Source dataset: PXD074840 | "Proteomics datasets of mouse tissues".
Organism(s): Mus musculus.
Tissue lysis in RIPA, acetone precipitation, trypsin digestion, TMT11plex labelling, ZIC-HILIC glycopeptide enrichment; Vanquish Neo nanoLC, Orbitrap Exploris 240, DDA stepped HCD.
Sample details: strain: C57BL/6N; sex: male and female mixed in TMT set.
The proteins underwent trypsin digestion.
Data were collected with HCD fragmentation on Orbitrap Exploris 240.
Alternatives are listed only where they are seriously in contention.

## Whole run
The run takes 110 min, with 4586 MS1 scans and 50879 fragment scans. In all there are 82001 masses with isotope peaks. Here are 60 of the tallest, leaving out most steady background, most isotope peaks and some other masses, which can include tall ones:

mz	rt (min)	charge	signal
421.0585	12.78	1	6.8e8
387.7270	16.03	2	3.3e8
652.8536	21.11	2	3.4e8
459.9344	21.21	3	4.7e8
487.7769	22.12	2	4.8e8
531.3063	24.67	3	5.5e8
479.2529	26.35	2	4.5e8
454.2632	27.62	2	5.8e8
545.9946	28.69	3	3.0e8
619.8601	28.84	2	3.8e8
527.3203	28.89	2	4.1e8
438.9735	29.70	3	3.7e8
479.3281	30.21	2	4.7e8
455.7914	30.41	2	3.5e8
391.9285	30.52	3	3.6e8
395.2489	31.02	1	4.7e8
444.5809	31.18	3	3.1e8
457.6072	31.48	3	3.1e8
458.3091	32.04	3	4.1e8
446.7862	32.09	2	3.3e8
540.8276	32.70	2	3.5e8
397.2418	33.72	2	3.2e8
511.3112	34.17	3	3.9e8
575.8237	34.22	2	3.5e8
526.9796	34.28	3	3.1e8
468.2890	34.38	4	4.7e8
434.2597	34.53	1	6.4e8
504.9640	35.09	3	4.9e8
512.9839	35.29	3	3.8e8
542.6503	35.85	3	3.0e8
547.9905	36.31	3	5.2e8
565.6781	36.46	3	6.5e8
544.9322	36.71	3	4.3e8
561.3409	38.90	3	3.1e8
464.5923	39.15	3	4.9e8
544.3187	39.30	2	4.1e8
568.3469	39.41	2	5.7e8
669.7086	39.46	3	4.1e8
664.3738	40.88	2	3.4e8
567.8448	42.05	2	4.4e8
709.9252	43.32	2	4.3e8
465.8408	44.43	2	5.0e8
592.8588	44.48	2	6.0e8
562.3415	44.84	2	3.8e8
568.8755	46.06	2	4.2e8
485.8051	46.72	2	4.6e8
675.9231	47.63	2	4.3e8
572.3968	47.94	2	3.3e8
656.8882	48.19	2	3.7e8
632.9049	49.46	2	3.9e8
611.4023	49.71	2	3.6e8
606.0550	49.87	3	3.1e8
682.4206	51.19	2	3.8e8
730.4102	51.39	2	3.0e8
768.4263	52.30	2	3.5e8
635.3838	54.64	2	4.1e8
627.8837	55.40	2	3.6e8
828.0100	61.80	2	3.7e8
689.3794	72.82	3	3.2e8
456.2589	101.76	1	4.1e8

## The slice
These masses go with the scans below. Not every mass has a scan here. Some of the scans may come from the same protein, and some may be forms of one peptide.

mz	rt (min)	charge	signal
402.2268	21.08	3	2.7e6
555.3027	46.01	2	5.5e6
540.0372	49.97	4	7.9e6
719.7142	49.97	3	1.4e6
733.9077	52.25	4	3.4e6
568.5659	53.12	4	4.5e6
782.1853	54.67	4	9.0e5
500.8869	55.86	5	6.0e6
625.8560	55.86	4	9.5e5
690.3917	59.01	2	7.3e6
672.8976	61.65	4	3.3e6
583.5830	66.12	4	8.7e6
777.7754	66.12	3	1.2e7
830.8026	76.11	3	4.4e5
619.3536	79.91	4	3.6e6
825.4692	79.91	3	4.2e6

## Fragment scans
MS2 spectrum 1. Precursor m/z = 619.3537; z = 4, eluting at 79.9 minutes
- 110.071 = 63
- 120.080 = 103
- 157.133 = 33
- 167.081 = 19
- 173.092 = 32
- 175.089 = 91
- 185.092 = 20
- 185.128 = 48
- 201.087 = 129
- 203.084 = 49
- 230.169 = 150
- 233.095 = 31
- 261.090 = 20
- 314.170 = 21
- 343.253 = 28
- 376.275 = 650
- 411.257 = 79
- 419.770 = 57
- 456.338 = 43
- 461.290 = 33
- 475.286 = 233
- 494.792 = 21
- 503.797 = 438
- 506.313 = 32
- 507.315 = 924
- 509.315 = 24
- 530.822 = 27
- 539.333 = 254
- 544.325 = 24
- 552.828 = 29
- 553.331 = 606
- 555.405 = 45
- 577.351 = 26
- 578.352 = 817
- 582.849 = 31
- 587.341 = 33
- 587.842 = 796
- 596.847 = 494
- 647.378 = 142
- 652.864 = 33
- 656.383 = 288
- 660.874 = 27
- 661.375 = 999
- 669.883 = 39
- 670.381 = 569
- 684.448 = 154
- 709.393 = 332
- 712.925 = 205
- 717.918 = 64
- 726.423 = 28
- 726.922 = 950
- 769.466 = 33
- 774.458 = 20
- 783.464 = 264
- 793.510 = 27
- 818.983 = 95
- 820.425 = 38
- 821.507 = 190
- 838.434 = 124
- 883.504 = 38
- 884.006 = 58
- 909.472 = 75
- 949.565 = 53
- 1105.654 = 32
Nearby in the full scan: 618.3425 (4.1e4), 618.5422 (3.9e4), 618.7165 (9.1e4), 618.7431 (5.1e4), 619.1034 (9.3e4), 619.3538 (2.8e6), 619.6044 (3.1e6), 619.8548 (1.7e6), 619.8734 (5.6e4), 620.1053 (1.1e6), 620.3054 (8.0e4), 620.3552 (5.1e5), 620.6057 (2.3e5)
Proposed sequence: [TMT6plex]-LLVEHQGVSFLLAEMAMK[TMT6plex]
Assignment confidence: 99%
From: Medium-chain specific acyl-CoA dehydrogenase, mitochondrial (Acadm, P45952)
Fragment annotation: y1 (376.275); y2 (507.315); y3 (578.352); y4 (709.393); y5 (838.434); y6 (909.472); b1 (343.253); b2 (456.338); b3 (555.405); b4 (684.448); b5 (821.507); b5^2+ (411.257); b6 (949.565); b6^2+ (475.286); b7^2+ (503.797); b8 (1105.654); b8^2+ (553.331); b9^2+ (596.847); b10^2+ (670.381); b11^2+ (726.922); b12^2+ (783.464); b13^2+ (818.983); b14^2+ (883.504); y5-18 (820.425); b7-18^2+ (494.792); b8-18^2+ (544.325); b9-18^2+ (587.842); b10-18^2+ (661.375); b11-18^2+ (717.918); b12-18^2+ (774.458); a5 (793.510); int LA-28 (157.133); int AE-28 (173.092); int MA-28 (175.089); int LA (185.128); int AE (201.087); int MA (203.084); int EM-28 (233.095); int EM (261.090); int LAE (314.170); H immonium (110.071); F immonium (120.080); intact tag (230.169); b14^2+ isotope (884.006)

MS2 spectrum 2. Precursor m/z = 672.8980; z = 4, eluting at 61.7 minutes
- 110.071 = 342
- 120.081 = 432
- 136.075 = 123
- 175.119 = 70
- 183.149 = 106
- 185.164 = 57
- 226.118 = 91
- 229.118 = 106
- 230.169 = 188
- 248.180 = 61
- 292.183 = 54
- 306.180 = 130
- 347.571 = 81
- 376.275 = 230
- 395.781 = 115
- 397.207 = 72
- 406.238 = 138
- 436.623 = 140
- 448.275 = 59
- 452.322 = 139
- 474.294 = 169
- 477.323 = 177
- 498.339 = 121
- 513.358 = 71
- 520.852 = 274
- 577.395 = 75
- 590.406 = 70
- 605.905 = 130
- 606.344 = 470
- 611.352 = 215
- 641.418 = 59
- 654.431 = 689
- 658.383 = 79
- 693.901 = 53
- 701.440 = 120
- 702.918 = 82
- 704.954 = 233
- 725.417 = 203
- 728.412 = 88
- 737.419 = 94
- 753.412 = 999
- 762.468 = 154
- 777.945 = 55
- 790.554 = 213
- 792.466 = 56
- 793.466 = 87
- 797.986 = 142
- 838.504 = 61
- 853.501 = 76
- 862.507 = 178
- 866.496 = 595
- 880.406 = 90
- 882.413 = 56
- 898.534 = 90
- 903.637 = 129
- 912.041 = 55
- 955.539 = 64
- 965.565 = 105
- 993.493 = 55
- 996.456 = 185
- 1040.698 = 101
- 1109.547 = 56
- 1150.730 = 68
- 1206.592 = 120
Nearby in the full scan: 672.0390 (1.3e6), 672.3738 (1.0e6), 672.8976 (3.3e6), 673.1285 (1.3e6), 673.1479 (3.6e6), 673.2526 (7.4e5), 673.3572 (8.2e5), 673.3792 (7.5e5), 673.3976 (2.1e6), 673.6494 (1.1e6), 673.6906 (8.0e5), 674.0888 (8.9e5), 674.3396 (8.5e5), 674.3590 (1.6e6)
Proposed sequence: [TMT6plex]-AFTGFIVEADTPGIHIGK[TMT6plex]K[TMT6plex]
Assignment confidence: 99%
From: Medium-chain specific acyl-CoA dehydrogenase, mitochondrial (Acadm, P45952)
Fragment annotation: y1 (376.275); y3 (790.554); y3^2+ (395.781); y4 (903.637); y4^2+ (452.322); y5 (1040.698); y5^2+ (520.852); y5^3+ (347.571); y6^2+ (577.395); y7^2+ (605.905); y8^2+ (654.431); y8^3+ (436.623); y9^2+ (704.954); y10^2+ (762.468); y11^2+ (797.986); y12^2+ (862.507); y13^2+ (912.041); b2 (448.275); b4 (606.344); b5 (753.412); b6 (866.496); b7 (965.565); y12-18^2+ (853.501); a5 (725.417); a6 (838.504); int VE (229.118); H immonium (110.071); F immonium (120.081); intact tag (230.169)

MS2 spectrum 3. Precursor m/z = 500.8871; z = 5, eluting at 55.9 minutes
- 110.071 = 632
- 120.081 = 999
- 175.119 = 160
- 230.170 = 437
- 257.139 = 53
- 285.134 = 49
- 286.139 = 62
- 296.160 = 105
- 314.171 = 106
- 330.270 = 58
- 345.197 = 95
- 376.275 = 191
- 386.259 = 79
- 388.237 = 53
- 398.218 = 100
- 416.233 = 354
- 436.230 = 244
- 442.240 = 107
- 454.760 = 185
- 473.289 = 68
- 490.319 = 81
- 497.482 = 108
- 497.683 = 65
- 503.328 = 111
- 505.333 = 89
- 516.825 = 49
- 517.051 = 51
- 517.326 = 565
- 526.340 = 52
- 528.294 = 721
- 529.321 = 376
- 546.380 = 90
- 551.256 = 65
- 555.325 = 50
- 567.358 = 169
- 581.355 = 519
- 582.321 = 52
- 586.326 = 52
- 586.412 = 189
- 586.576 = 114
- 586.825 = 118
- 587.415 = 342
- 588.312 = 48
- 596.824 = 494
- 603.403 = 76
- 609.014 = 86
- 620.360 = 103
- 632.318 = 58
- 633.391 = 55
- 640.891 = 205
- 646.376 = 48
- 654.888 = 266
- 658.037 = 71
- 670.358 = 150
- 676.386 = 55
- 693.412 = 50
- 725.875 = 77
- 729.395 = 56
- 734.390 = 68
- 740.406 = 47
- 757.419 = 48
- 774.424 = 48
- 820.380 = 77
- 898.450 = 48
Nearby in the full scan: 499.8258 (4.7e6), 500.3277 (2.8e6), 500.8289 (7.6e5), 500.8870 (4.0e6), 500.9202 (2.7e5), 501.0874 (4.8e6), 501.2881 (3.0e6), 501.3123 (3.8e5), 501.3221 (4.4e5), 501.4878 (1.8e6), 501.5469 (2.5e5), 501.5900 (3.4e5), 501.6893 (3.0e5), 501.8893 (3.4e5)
Proposed sequence: [TMT6plex]-DAIFK[TMT6plex]QFHFK[TMT6plex]DFNR
Assignment confidence: 99%
From: Pterin-4-alpha-carbinolamine dehydratase (Pcbd1, P61458)
Fragment annotation: y1 (175.119); y3 (436.230); y4 (551.256); y5^2+ (454.760); y6^2+ (528.294); y7^2+ (596.824); y7^3+ (398.218); y8^2+ (670.358); y9^2+ (734.390); y10^3+ (609.014); y11^3+ (658.037); b1 (345.197); b2 (416.233); b3 (529.321); b4 (676.386); b5^2+ (517.326); b6^2+ (581.355); b7^2+ (654.888); y7-17^2+ (588.312); y9-17^2+ (725.875); b7-17^2+ (646.376); a2 (388.237); parent-17^5+ (497.482); int FH-28 (257.139); int FH (285.134); int K[TMT6plex]D (473.289); int FK[TMT6plex] (505.333); int FK[TMT6plex]D (620.360); int FK[TMT6plex]Q (633.391); int HFK[TMT6plex]D (757.419); H immonium (110.071); F immonium (120.081); intact tag (230.170); parent-17^5+ isotope (497.683)

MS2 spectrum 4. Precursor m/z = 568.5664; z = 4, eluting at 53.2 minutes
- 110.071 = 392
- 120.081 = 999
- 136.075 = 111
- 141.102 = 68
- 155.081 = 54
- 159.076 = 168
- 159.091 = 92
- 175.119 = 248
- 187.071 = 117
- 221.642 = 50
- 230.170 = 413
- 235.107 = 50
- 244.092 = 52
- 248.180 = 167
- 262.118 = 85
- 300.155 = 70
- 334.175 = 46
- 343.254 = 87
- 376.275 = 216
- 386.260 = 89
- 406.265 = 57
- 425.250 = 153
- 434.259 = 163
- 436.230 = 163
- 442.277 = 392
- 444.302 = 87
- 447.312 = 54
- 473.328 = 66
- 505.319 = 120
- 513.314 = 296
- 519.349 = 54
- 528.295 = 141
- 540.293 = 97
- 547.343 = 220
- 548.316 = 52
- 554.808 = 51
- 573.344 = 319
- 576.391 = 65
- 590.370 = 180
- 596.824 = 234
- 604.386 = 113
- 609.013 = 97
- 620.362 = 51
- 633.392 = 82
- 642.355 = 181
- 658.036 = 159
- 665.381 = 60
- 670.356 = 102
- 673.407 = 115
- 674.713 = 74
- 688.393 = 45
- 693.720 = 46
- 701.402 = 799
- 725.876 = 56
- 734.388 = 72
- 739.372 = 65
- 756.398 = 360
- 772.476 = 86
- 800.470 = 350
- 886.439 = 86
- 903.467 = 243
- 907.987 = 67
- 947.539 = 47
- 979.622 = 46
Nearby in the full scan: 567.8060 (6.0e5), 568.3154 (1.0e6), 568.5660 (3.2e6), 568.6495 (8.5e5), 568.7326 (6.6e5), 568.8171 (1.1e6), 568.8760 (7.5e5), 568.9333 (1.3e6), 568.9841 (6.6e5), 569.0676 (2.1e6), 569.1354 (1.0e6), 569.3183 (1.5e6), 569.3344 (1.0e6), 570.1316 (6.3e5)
Relative to scan 3, the neutral mass is about 229.16 Da lighter. Recurring here: scan 3's y1, y3, y6^2+, y7^2+, y8^2+, y9^2+, y10^3+ and y11^3+. Shifted by that mass: that scan's b2 to 187.071, b3 to 300.155.
Proposed sequence: DAIFK[TMT6plex]QFHFK[TMT6plex]DFNR
Assignment confidence: 99%
From: Pterin-4-alpha-carbinolamine dehydratase (Pcbd1, P61458)
Fragment annotation: y1 (175.119); y3 (436.230); y6^2+ (528.295); y7^2+ (596.824); y8^2+ (670.356); y9^2+ (734.388); y10^3+ (609.013); y11^3+ (658.036); b2 (187.071); b3 (300.155); y9-17^2+ (725.876); a2 (159.076); int FK[TMT6plex]D (620.362); int FK[TMT6plex]Q (633.392); H immonium (110.071); F immonium (120.081); intact tag (230.170)

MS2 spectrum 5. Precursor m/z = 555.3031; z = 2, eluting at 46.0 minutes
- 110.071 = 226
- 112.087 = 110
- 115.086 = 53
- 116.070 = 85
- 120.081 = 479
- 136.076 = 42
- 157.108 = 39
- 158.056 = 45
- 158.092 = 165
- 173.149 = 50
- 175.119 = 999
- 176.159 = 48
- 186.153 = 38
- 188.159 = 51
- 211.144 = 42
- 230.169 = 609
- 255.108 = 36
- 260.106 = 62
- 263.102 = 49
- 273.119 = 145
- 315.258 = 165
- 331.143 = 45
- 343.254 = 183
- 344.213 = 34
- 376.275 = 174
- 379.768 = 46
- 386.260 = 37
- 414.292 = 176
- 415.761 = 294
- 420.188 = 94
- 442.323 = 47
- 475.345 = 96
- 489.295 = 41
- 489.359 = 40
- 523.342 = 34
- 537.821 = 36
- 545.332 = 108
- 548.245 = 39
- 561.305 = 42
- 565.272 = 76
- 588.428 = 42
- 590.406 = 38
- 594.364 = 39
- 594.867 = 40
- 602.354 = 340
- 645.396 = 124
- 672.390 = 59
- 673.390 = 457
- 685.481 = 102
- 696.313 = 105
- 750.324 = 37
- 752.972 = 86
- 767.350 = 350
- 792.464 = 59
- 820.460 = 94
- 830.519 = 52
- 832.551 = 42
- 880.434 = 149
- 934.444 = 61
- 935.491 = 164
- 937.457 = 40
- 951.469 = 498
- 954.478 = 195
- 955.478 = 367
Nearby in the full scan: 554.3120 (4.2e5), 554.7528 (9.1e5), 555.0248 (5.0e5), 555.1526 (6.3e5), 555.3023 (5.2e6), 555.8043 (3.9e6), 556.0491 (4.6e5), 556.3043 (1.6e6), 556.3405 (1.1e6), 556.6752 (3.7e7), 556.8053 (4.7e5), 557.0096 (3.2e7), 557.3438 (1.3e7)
Proposed sequence: [TMT6plex]-IAMGAFDR
Assignment confidence: 99%
From: Medium-chain specific acyl-CoA dehydrogenase, mitochondrial (Acadm, P45952)
Fragment annotation: y1 (175.119); y5 (565.272); y6 (696.313); y7 (767.350); b1 (343.254); b2 (414.292); b3 (545.332); b4 (602.354); b5 (673.390); b6 (820.460); b7 (935.491); y1-18 (157.108); y1-17 (158.092); y2-17 (273.119); y3-17 (420.188); y5-17 (548.245); y7-17 (750.324); a1 (315.258); a5 (645.396); a6 (792.464); int AMG (260.106); int FD (263.102); int AMGA (331.143); R-17 immonium (112.087); F immonium (120.081); intact tag (230.169)

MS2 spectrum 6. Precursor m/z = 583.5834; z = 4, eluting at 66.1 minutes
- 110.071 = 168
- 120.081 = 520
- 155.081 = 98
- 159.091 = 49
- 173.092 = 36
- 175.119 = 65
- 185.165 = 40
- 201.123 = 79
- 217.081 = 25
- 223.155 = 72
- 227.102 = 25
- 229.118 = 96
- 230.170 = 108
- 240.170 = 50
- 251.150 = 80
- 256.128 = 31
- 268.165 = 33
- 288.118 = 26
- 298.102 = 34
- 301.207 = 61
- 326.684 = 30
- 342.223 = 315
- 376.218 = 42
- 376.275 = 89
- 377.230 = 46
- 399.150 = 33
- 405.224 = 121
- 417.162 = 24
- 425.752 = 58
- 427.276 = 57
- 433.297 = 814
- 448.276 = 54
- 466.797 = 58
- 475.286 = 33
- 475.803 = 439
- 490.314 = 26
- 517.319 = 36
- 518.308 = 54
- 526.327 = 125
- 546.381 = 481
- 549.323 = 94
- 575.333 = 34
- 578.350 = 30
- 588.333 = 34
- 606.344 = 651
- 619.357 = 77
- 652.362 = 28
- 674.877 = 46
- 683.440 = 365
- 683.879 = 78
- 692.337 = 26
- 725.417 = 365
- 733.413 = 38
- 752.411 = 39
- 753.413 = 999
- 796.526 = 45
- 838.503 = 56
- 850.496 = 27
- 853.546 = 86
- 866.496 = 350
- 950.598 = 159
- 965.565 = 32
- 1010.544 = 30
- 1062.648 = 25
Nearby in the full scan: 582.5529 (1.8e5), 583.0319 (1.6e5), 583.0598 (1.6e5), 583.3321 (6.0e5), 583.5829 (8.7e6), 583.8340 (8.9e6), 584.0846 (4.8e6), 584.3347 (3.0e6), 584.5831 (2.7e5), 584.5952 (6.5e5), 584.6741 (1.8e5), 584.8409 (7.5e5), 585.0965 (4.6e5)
Relative to scan 2, this peptide measures about 357.26 Da lighter. The peaks in common include scan 2's b2, b4, b5, b6, b7 and y1. Moved by the same mass, divided by the ion's charge: that scan's y3 to 433.297 (y2 here), y4 to 546.381 (y3 here), y5 to 683.440 (y4 here), y5^2+ to 342.223 (y4^2+ here), y7^2+ to 427.276 (y6^2+ here).
Proposed sequence: [TMT6plex]-AFTGFIVEADTPGIHIGK[TMT6plex]
Assignment confidence: 99%
From: Medium-chain specific acyl-CoA dehydrogenase, mitochondrial (Acadm, P45952)
Fragment annotation: y1 (376.275); y2 (433.297); y3 (546.381); y4 (683.440); y4^2+ (342.223); y5 (796.526); y6 (853.546); y6^2+ (427.276); y7 (950.598); y7^2+ (475.803); y8^2+ (526.327); y10^2+ (619.357); y11^2+ (683.879); y12^2+ (733.413); b1 (301.207); b2 (448.276); b3 (549.323); b4 (606.344); b5 (753.413); b6 (866.496); b7 (965.565); y8-18^2+ (517.319); y11-18^2+ (674.877); b4-18 (588.333); a4 (578.350); a5 (725.417); a6 (838.503); int PG (155.081); int VE-28 (201.123); int DT (217.081); int IH-28 (223.155); int VE (229.118); int IH (251.150); int TPG (256.128); int PGI (268.165); int ADT (288.118); int PGIH (405.224); int EADT (417.162); int PGIHI (518.308); int PGIHIG (575.333); H immonium (110.071); F immonium (120.081); intact tag (230.170)

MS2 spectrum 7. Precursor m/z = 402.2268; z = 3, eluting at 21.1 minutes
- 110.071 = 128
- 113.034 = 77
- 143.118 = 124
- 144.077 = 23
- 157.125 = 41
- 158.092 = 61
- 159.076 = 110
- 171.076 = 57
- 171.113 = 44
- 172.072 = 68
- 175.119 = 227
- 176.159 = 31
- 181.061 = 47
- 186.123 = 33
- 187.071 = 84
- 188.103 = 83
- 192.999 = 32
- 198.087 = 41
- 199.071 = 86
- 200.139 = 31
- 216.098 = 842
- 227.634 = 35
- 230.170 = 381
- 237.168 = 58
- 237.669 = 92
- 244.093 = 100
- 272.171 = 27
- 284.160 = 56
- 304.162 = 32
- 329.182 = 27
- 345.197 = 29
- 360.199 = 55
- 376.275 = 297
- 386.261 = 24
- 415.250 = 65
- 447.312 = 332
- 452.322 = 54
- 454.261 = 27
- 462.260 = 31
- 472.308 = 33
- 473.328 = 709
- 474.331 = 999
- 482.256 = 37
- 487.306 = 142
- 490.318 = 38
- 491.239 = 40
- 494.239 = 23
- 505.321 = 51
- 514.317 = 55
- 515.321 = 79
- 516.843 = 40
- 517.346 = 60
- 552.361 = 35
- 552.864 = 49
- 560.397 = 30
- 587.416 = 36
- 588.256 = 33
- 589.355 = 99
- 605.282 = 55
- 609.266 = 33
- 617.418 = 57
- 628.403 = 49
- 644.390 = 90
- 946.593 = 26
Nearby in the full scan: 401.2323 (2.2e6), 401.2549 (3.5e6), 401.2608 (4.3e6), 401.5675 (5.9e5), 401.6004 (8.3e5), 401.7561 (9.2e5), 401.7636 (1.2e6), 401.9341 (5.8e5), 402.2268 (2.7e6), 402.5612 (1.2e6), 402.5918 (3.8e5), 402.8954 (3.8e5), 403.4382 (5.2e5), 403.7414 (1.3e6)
Proposed sequence: K[TMT6plex]ELNMGQR
Assignment confidence: 85%
Not ruled out: something else (15%)
From: Medium-chain specific acyl-CoA dehydrogenase, mitochondrial (Acadm, P45952)
Fragment annotation: y1 (175.119); y3 (360.199); y4 (491.239); y5 (605.282); b2 (487.306); y1-17 (158.092); y5-17 (588.256); intact tag (230.170)

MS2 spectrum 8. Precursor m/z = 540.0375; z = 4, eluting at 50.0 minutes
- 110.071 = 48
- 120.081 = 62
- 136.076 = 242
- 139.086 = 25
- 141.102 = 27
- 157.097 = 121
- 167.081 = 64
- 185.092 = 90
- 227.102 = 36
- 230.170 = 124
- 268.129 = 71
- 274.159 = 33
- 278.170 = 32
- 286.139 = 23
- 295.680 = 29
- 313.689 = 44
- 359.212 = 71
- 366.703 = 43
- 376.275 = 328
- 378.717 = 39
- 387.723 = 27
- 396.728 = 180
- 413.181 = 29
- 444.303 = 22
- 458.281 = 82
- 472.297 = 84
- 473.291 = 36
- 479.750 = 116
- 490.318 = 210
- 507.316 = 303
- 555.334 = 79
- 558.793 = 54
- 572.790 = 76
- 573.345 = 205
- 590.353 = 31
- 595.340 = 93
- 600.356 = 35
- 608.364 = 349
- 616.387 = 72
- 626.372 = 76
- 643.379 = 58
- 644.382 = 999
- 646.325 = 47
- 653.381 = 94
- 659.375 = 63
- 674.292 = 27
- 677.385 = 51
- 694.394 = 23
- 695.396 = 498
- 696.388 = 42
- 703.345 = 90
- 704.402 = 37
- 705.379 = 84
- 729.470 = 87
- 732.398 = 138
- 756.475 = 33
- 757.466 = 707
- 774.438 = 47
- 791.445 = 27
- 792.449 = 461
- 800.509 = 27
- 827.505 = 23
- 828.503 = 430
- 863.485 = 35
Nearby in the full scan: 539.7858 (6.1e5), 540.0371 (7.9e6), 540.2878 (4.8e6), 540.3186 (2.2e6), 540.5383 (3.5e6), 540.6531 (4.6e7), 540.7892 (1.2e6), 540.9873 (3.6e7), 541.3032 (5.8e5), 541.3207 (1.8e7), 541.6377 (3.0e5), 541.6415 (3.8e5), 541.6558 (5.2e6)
Proposed sequence: [TMT6plex]-LDHHPEWFNVYNK[TMT6plex]
Assignment confidence: 99%
From: Pterin-4-alpha-carbinolamine dehydratase (Pcbd1, P61458)
Fragment annotation: y1 (376.275); y2 (490.318); y3 (653.381); b2 (458.281); b3 (595.340); b4 (732.398); b4^2+ (366.703); b6^2+ (479.750); b7^2+ (572.790); b8^2+ (646.325); b9^2+ (703.345); y2-17 (473.291); a4 (704.402); int PEW (413.181); int PEWFN (674.292); H immonium (110.071); F immonium (120.081); Y immonium (136.076); intact tag (230.170)

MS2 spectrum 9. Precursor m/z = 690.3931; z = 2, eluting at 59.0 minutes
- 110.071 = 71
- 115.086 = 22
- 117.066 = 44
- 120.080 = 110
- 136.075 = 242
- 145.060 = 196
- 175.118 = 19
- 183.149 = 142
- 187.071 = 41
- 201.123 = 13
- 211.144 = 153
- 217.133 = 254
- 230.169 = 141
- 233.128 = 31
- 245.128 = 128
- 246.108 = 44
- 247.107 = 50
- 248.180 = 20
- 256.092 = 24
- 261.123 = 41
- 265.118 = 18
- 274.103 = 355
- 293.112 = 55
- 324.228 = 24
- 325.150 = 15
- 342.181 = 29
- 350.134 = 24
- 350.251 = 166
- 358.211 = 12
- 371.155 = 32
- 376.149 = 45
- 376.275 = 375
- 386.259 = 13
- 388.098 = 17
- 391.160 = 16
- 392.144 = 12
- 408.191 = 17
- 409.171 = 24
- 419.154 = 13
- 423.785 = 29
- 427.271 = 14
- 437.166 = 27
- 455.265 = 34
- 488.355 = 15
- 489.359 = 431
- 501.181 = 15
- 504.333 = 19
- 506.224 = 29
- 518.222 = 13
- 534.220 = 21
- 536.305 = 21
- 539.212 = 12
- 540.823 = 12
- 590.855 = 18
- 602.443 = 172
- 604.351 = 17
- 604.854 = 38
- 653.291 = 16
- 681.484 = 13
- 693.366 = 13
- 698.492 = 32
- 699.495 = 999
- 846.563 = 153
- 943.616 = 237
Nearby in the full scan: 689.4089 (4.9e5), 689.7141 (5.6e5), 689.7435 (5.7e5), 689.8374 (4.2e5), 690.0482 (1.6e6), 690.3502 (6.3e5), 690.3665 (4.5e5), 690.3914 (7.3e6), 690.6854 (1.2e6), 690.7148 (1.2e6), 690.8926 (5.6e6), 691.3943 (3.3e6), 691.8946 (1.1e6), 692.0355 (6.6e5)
Proposed sequence: SGEYPFPLIK[TMT6plex]
Assignment confidence: 99%
From: Medium-chain specific acyl-CoA dehydrogenase, mitochondrial (Acadm, P45952)
Fragment annotation: y1 (376.275); y2 (489.359); y3 (602.443); y4 (699.495); y5 (846.563); y5^2+ (423.785); y6 (943.616); b2 (145.060); b3 (274.103); b4 (437.166); b5 (534.220); y4-18 (681.484); b3-18 (256.092); b4-18 (419.154); a2 (117.066); a3 (246.108); a4 (409.171); a5 (506.224); int PL-28 (183.149); int GE (187.071); int PL (211.144); int PF-28 (217.133); int YP-28 (233.128); int PF (245.128); int YP (261.123); int EY-28 (265.118); int EY (293.112); int PLI (324.228); int PFP (342.181); int GEY (350.134); int FPL (358.211); int YPF (408.191); int PFPL (455.265); F immonium (120.080); Y immonium (136.075); intact tag (230.169)

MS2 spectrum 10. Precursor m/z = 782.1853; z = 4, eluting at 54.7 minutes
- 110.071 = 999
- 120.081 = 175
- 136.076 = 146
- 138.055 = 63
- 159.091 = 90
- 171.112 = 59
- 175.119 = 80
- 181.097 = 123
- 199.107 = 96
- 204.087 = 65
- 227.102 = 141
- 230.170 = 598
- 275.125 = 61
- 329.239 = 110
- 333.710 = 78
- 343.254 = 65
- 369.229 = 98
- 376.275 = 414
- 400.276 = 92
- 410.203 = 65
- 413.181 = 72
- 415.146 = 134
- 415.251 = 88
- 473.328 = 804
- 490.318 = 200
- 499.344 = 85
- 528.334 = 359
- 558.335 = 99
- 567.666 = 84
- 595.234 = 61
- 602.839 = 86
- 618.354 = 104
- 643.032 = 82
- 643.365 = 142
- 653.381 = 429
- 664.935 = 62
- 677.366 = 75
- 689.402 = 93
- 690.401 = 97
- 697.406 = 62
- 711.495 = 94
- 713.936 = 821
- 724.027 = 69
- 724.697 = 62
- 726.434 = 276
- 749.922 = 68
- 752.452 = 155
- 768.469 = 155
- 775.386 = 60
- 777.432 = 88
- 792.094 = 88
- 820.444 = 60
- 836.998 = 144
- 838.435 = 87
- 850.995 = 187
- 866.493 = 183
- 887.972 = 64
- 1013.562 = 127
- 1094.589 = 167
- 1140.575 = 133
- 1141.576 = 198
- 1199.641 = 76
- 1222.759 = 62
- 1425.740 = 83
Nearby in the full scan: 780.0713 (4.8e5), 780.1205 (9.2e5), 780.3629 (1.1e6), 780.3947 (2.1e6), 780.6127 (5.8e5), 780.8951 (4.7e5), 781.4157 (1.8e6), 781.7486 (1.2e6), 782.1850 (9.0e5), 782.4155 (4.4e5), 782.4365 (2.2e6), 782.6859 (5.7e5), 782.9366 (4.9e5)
Compared with scan 8, this peptide measures about 968.59 Da heavier. Shared peaks include scan 8's y1, y2 and y3. Shifted by that mass, divided by the ion's charge: scan 8's b4^2+ to 850.995 (b11^2+ here).
Proposed sequence: [TMT6plex]-VALQAEK[TMT6plex]LDHHPEWFNVYNK[TMT6plex]
Assignment confidence: 95%
From: Pterin-4-alpha-carbinolamine dehydratase (Pcbd1, P61458)
Fragment annotation: y1 (376.275); y2 (490.318); y3 (653.381); y4 (752.452); y5 (866.493); y6 (1013.562); y7 (1199.641); y9 (1425.740); b1 (329.239); b2 (400.276); b9^2+ (713.936); b11^2+ (850.995); b11^3+ (567.666); b13^3+ (643.032); b16^3+ (792.094); int PE-28 (199.107); int PE (227.102); int HH (275.125); int PEW (413.181); H immonium (110.071); F immonium (120.081); Y immonium (136.076); W immonium (159.091); intact tag (230.170); b13^3+ isotope (643.365)

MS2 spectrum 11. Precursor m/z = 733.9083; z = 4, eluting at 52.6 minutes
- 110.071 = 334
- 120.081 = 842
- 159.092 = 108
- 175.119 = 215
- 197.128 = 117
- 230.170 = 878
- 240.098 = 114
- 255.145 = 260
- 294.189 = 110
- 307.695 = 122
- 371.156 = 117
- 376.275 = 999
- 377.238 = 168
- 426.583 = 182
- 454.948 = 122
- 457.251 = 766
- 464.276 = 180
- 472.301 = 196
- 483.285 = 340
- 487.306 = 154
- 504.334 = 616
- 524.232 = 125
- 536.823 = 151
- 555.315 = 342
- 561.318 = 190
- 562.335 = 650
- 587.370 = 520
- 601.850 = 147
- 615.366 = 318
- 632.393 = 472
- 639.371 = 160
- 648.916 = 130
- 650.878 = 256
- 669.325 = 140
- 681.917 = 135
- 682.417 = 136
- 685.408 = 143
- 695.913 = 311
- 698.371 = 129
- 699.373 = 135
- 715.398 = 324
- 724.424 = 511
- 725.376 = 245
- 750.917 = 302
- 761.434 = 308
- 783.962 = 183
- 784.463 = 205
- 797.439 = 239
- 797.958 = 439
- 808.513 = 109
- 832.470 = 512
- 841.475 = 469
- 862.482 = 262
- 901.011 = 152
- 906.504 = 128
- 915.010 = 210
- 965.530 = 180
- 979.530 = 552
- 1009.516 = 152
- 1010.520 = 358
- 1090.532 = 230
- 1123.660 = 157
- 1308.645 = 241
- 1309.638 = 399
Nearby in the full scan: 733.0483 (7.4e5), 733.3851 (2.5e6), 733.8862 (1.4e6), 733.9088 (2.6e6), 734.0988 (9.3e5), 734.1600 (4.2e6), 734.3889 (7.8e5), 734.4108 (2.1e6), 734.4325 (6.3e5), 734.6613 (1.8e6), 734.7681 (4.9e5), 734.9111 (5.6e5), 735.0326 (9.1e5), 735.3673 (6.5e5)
Proposed sequence: [TMT6plex]-AAHK[TMT6plex]QEPGLGFSFELTEQQK[TMT6plex]
Assignment confidence: 99%
From: Medium-chain specific acyl-CoA dehydrogenase, mitochondrial (Acadm, P45952)
Fragment annotation: y1 (376.275); y2 (504.334); y3 (632.393); y4 (761.434); y5 (862.482); b6 (1123.660); b6^2+ (562.335); b8^2+ (639.371); b8^3+ (426.583); b9^2+ (695.913); b9^3+ (464.276); b10^2+ (724.424); b10^3+ (483.285); b11^2+ (797.958); b12^2+ (841.475); b12^3+ (561.318); b13^2+ (915.010); b14^2+ (979.530); y2-17 (487.306); y3-17 (615.366); b7-18^2+ (601.850); b12-18^2+ (832.470); H immonium (110.071); F immonium (120.081); intact tag (230.170)

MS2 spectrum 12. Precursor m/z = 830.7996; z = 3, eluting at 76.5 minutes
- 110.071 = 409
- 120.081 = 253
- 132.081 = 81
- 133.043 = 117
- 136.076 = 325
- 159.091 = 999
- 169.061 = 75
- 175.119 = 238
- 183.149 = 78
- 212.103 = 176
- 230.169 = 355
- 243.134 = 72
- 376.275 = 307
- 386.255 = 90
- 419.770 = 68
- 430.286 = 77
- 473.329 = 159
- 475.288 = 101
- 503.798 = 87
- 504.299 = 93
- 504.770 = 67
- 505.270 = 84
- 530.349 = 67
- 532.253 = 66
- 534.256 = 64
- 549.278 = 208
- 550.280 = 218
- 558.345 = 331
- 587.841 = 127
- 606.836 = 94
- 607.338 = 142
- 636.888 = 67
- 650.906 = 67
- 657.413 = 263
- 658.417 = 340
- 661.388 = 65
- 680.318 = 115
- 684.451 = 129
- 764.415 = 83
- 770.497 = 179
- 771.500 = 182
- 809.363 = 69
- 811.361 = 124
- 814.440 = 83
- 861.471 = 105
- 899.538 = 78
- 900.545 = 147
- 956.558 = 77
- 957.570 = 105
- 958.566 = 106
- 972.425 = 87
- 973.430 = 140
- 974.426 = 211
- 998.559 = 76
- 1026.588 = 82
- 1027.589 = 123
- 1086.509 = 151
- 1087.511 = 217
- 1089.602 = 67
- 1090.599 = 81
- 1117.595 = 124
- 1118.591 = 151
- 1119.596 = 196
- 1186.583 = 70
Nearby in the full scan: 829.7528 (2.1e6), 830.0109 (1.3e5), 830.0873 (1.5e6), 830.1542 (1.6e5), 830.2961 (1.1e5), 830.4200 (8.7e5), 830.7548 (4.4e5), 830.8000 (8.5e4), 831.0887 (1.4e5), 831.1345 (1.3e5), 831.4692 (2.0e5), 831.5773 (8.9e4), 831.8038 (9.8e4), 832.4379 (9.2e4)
Proposed sequence: [TMT6plex]-LLVEHQGVSFLLAEM[Oxidation]AMK[TMT6plex]
Assignment confidence: 30%
Not ruled out: [TMT6plex]-LLVEHQGVSFLLAEMAM[Oxidation]K[TMT6plex] (30%); something else (40%)
The peaks do not settle the modification site.
From: Medium-chain specific acyl-CoA dehydrogenase, mitochondrial (Acadm, P45952), if the peptide is right
Fragment annotation, taking the likeliest candidate: y1 (376.275); b4 (684.451); b6^2+ (475.288); b7^2+ (503.798); y6-64 (861.471); b9-18^2+ (587.841); b10-18^2+ (661.388); H immonium (110.071); F immonium (120.081); intact tag (230.169); b7^2+ isotope (504.299)
Looks chimeric with: [TMT6plex]-SLQVLEGC[Carbamidomethyl]WVLYEMPNYR [z=3] - y1 (175.119); b2 (430.286); y4 (549.278); b3 (558.345); b4 (657.413); y5 (680.318); b5 (770.497); y6 (809.363); b6 (899.538); b7 (956.558); y7 (972.425)

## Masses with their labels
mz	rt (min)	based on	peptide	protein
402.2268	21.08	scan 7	K[TMT6plex]ELNMGQR	Acadm
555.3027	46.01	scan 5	[TMT6plex]-IAMGAFDR	Acadm
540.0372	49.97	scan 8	[TMT6plex]-LDHHPEWFNVYNK[TMT6plex]	Pcbd1
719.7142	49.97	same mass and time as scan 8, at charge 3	[TMT6plex]-LDHHPEWFNVYNK[TMT6plex]	Pcbd1
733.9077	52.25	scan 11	[TMT6plex]-AAHK[TMT6plex]QEPGLGFSFELTEQQK[TMT6plex]	Acadm
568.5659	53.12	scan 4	DAIFK[TMT6plex]QFHFK[TMT6plex]DFNR	Pcbd1
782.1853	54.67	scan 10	[TMT6plex]-VALQAEK[TMT6plex]LDHHPEWFNVYNK[TMT6plex]	Pcbd1
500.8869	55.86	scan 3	[TMT6plex]-DAIFK[TMT6plex]QFHFK[TMT6plex]DFNR	Pcbd1
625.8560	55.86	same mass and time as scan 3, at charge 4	[TMT6plex]-DAIFK[TMT6plex]QFHFK[TMT6plex]DFNR	Pcbd1
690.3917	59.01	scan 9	SGEYPFPLIK[TMT6plex]	Acadm
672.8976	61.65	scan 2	[TMT6plex]-AFTGFIVEADTPGIHIGK[TMT6plex]K[TMT6plex]	Acadm
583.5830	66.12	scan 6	[TMT6plex]-AFTGFIVEADTPGIHIGK[TMT6plex]	Acadm
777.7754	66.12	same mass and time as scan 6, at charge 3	[TMT6plex]-AFTGFIVEADTPGIHIGK[TMT6plex]	Acadm
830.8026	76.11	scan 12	[TMT6plex]-LLVEHQGVSFLLAEM[Oxidation]AMK[TMT6plex] (only a guess)	Acadm, if the peptide is right
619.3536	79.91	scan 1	[TMT6plex]-LLVEHQGVSFLLAEMAMK[TMT6plex]	Acadm
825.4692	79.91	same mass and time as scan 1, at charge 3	[TMT6plex]-LLVEHQGVSFLLAEMAMK[TMT6plex]	Acadm

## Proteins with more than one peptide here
- Scans 1, 2, 5, 6, 7, 9 and 11: 7 peptides of Medium-chain specific acyl-CoA dehydrogenase, mitochondrial (Acadm, P45952). These scans cover residues 27-46, 70-79, 218-243, 272-279 and 312-329 of its 421 residues. Scan 12 may belong here too.
- Scans 3, 4, 8 and 10: 3 peptides of Pterin-4-alpha-carbinolamine dehydratase (Pcbd1, P61458). These scans cover residues 32-45 and 53-72 of its 104 residues.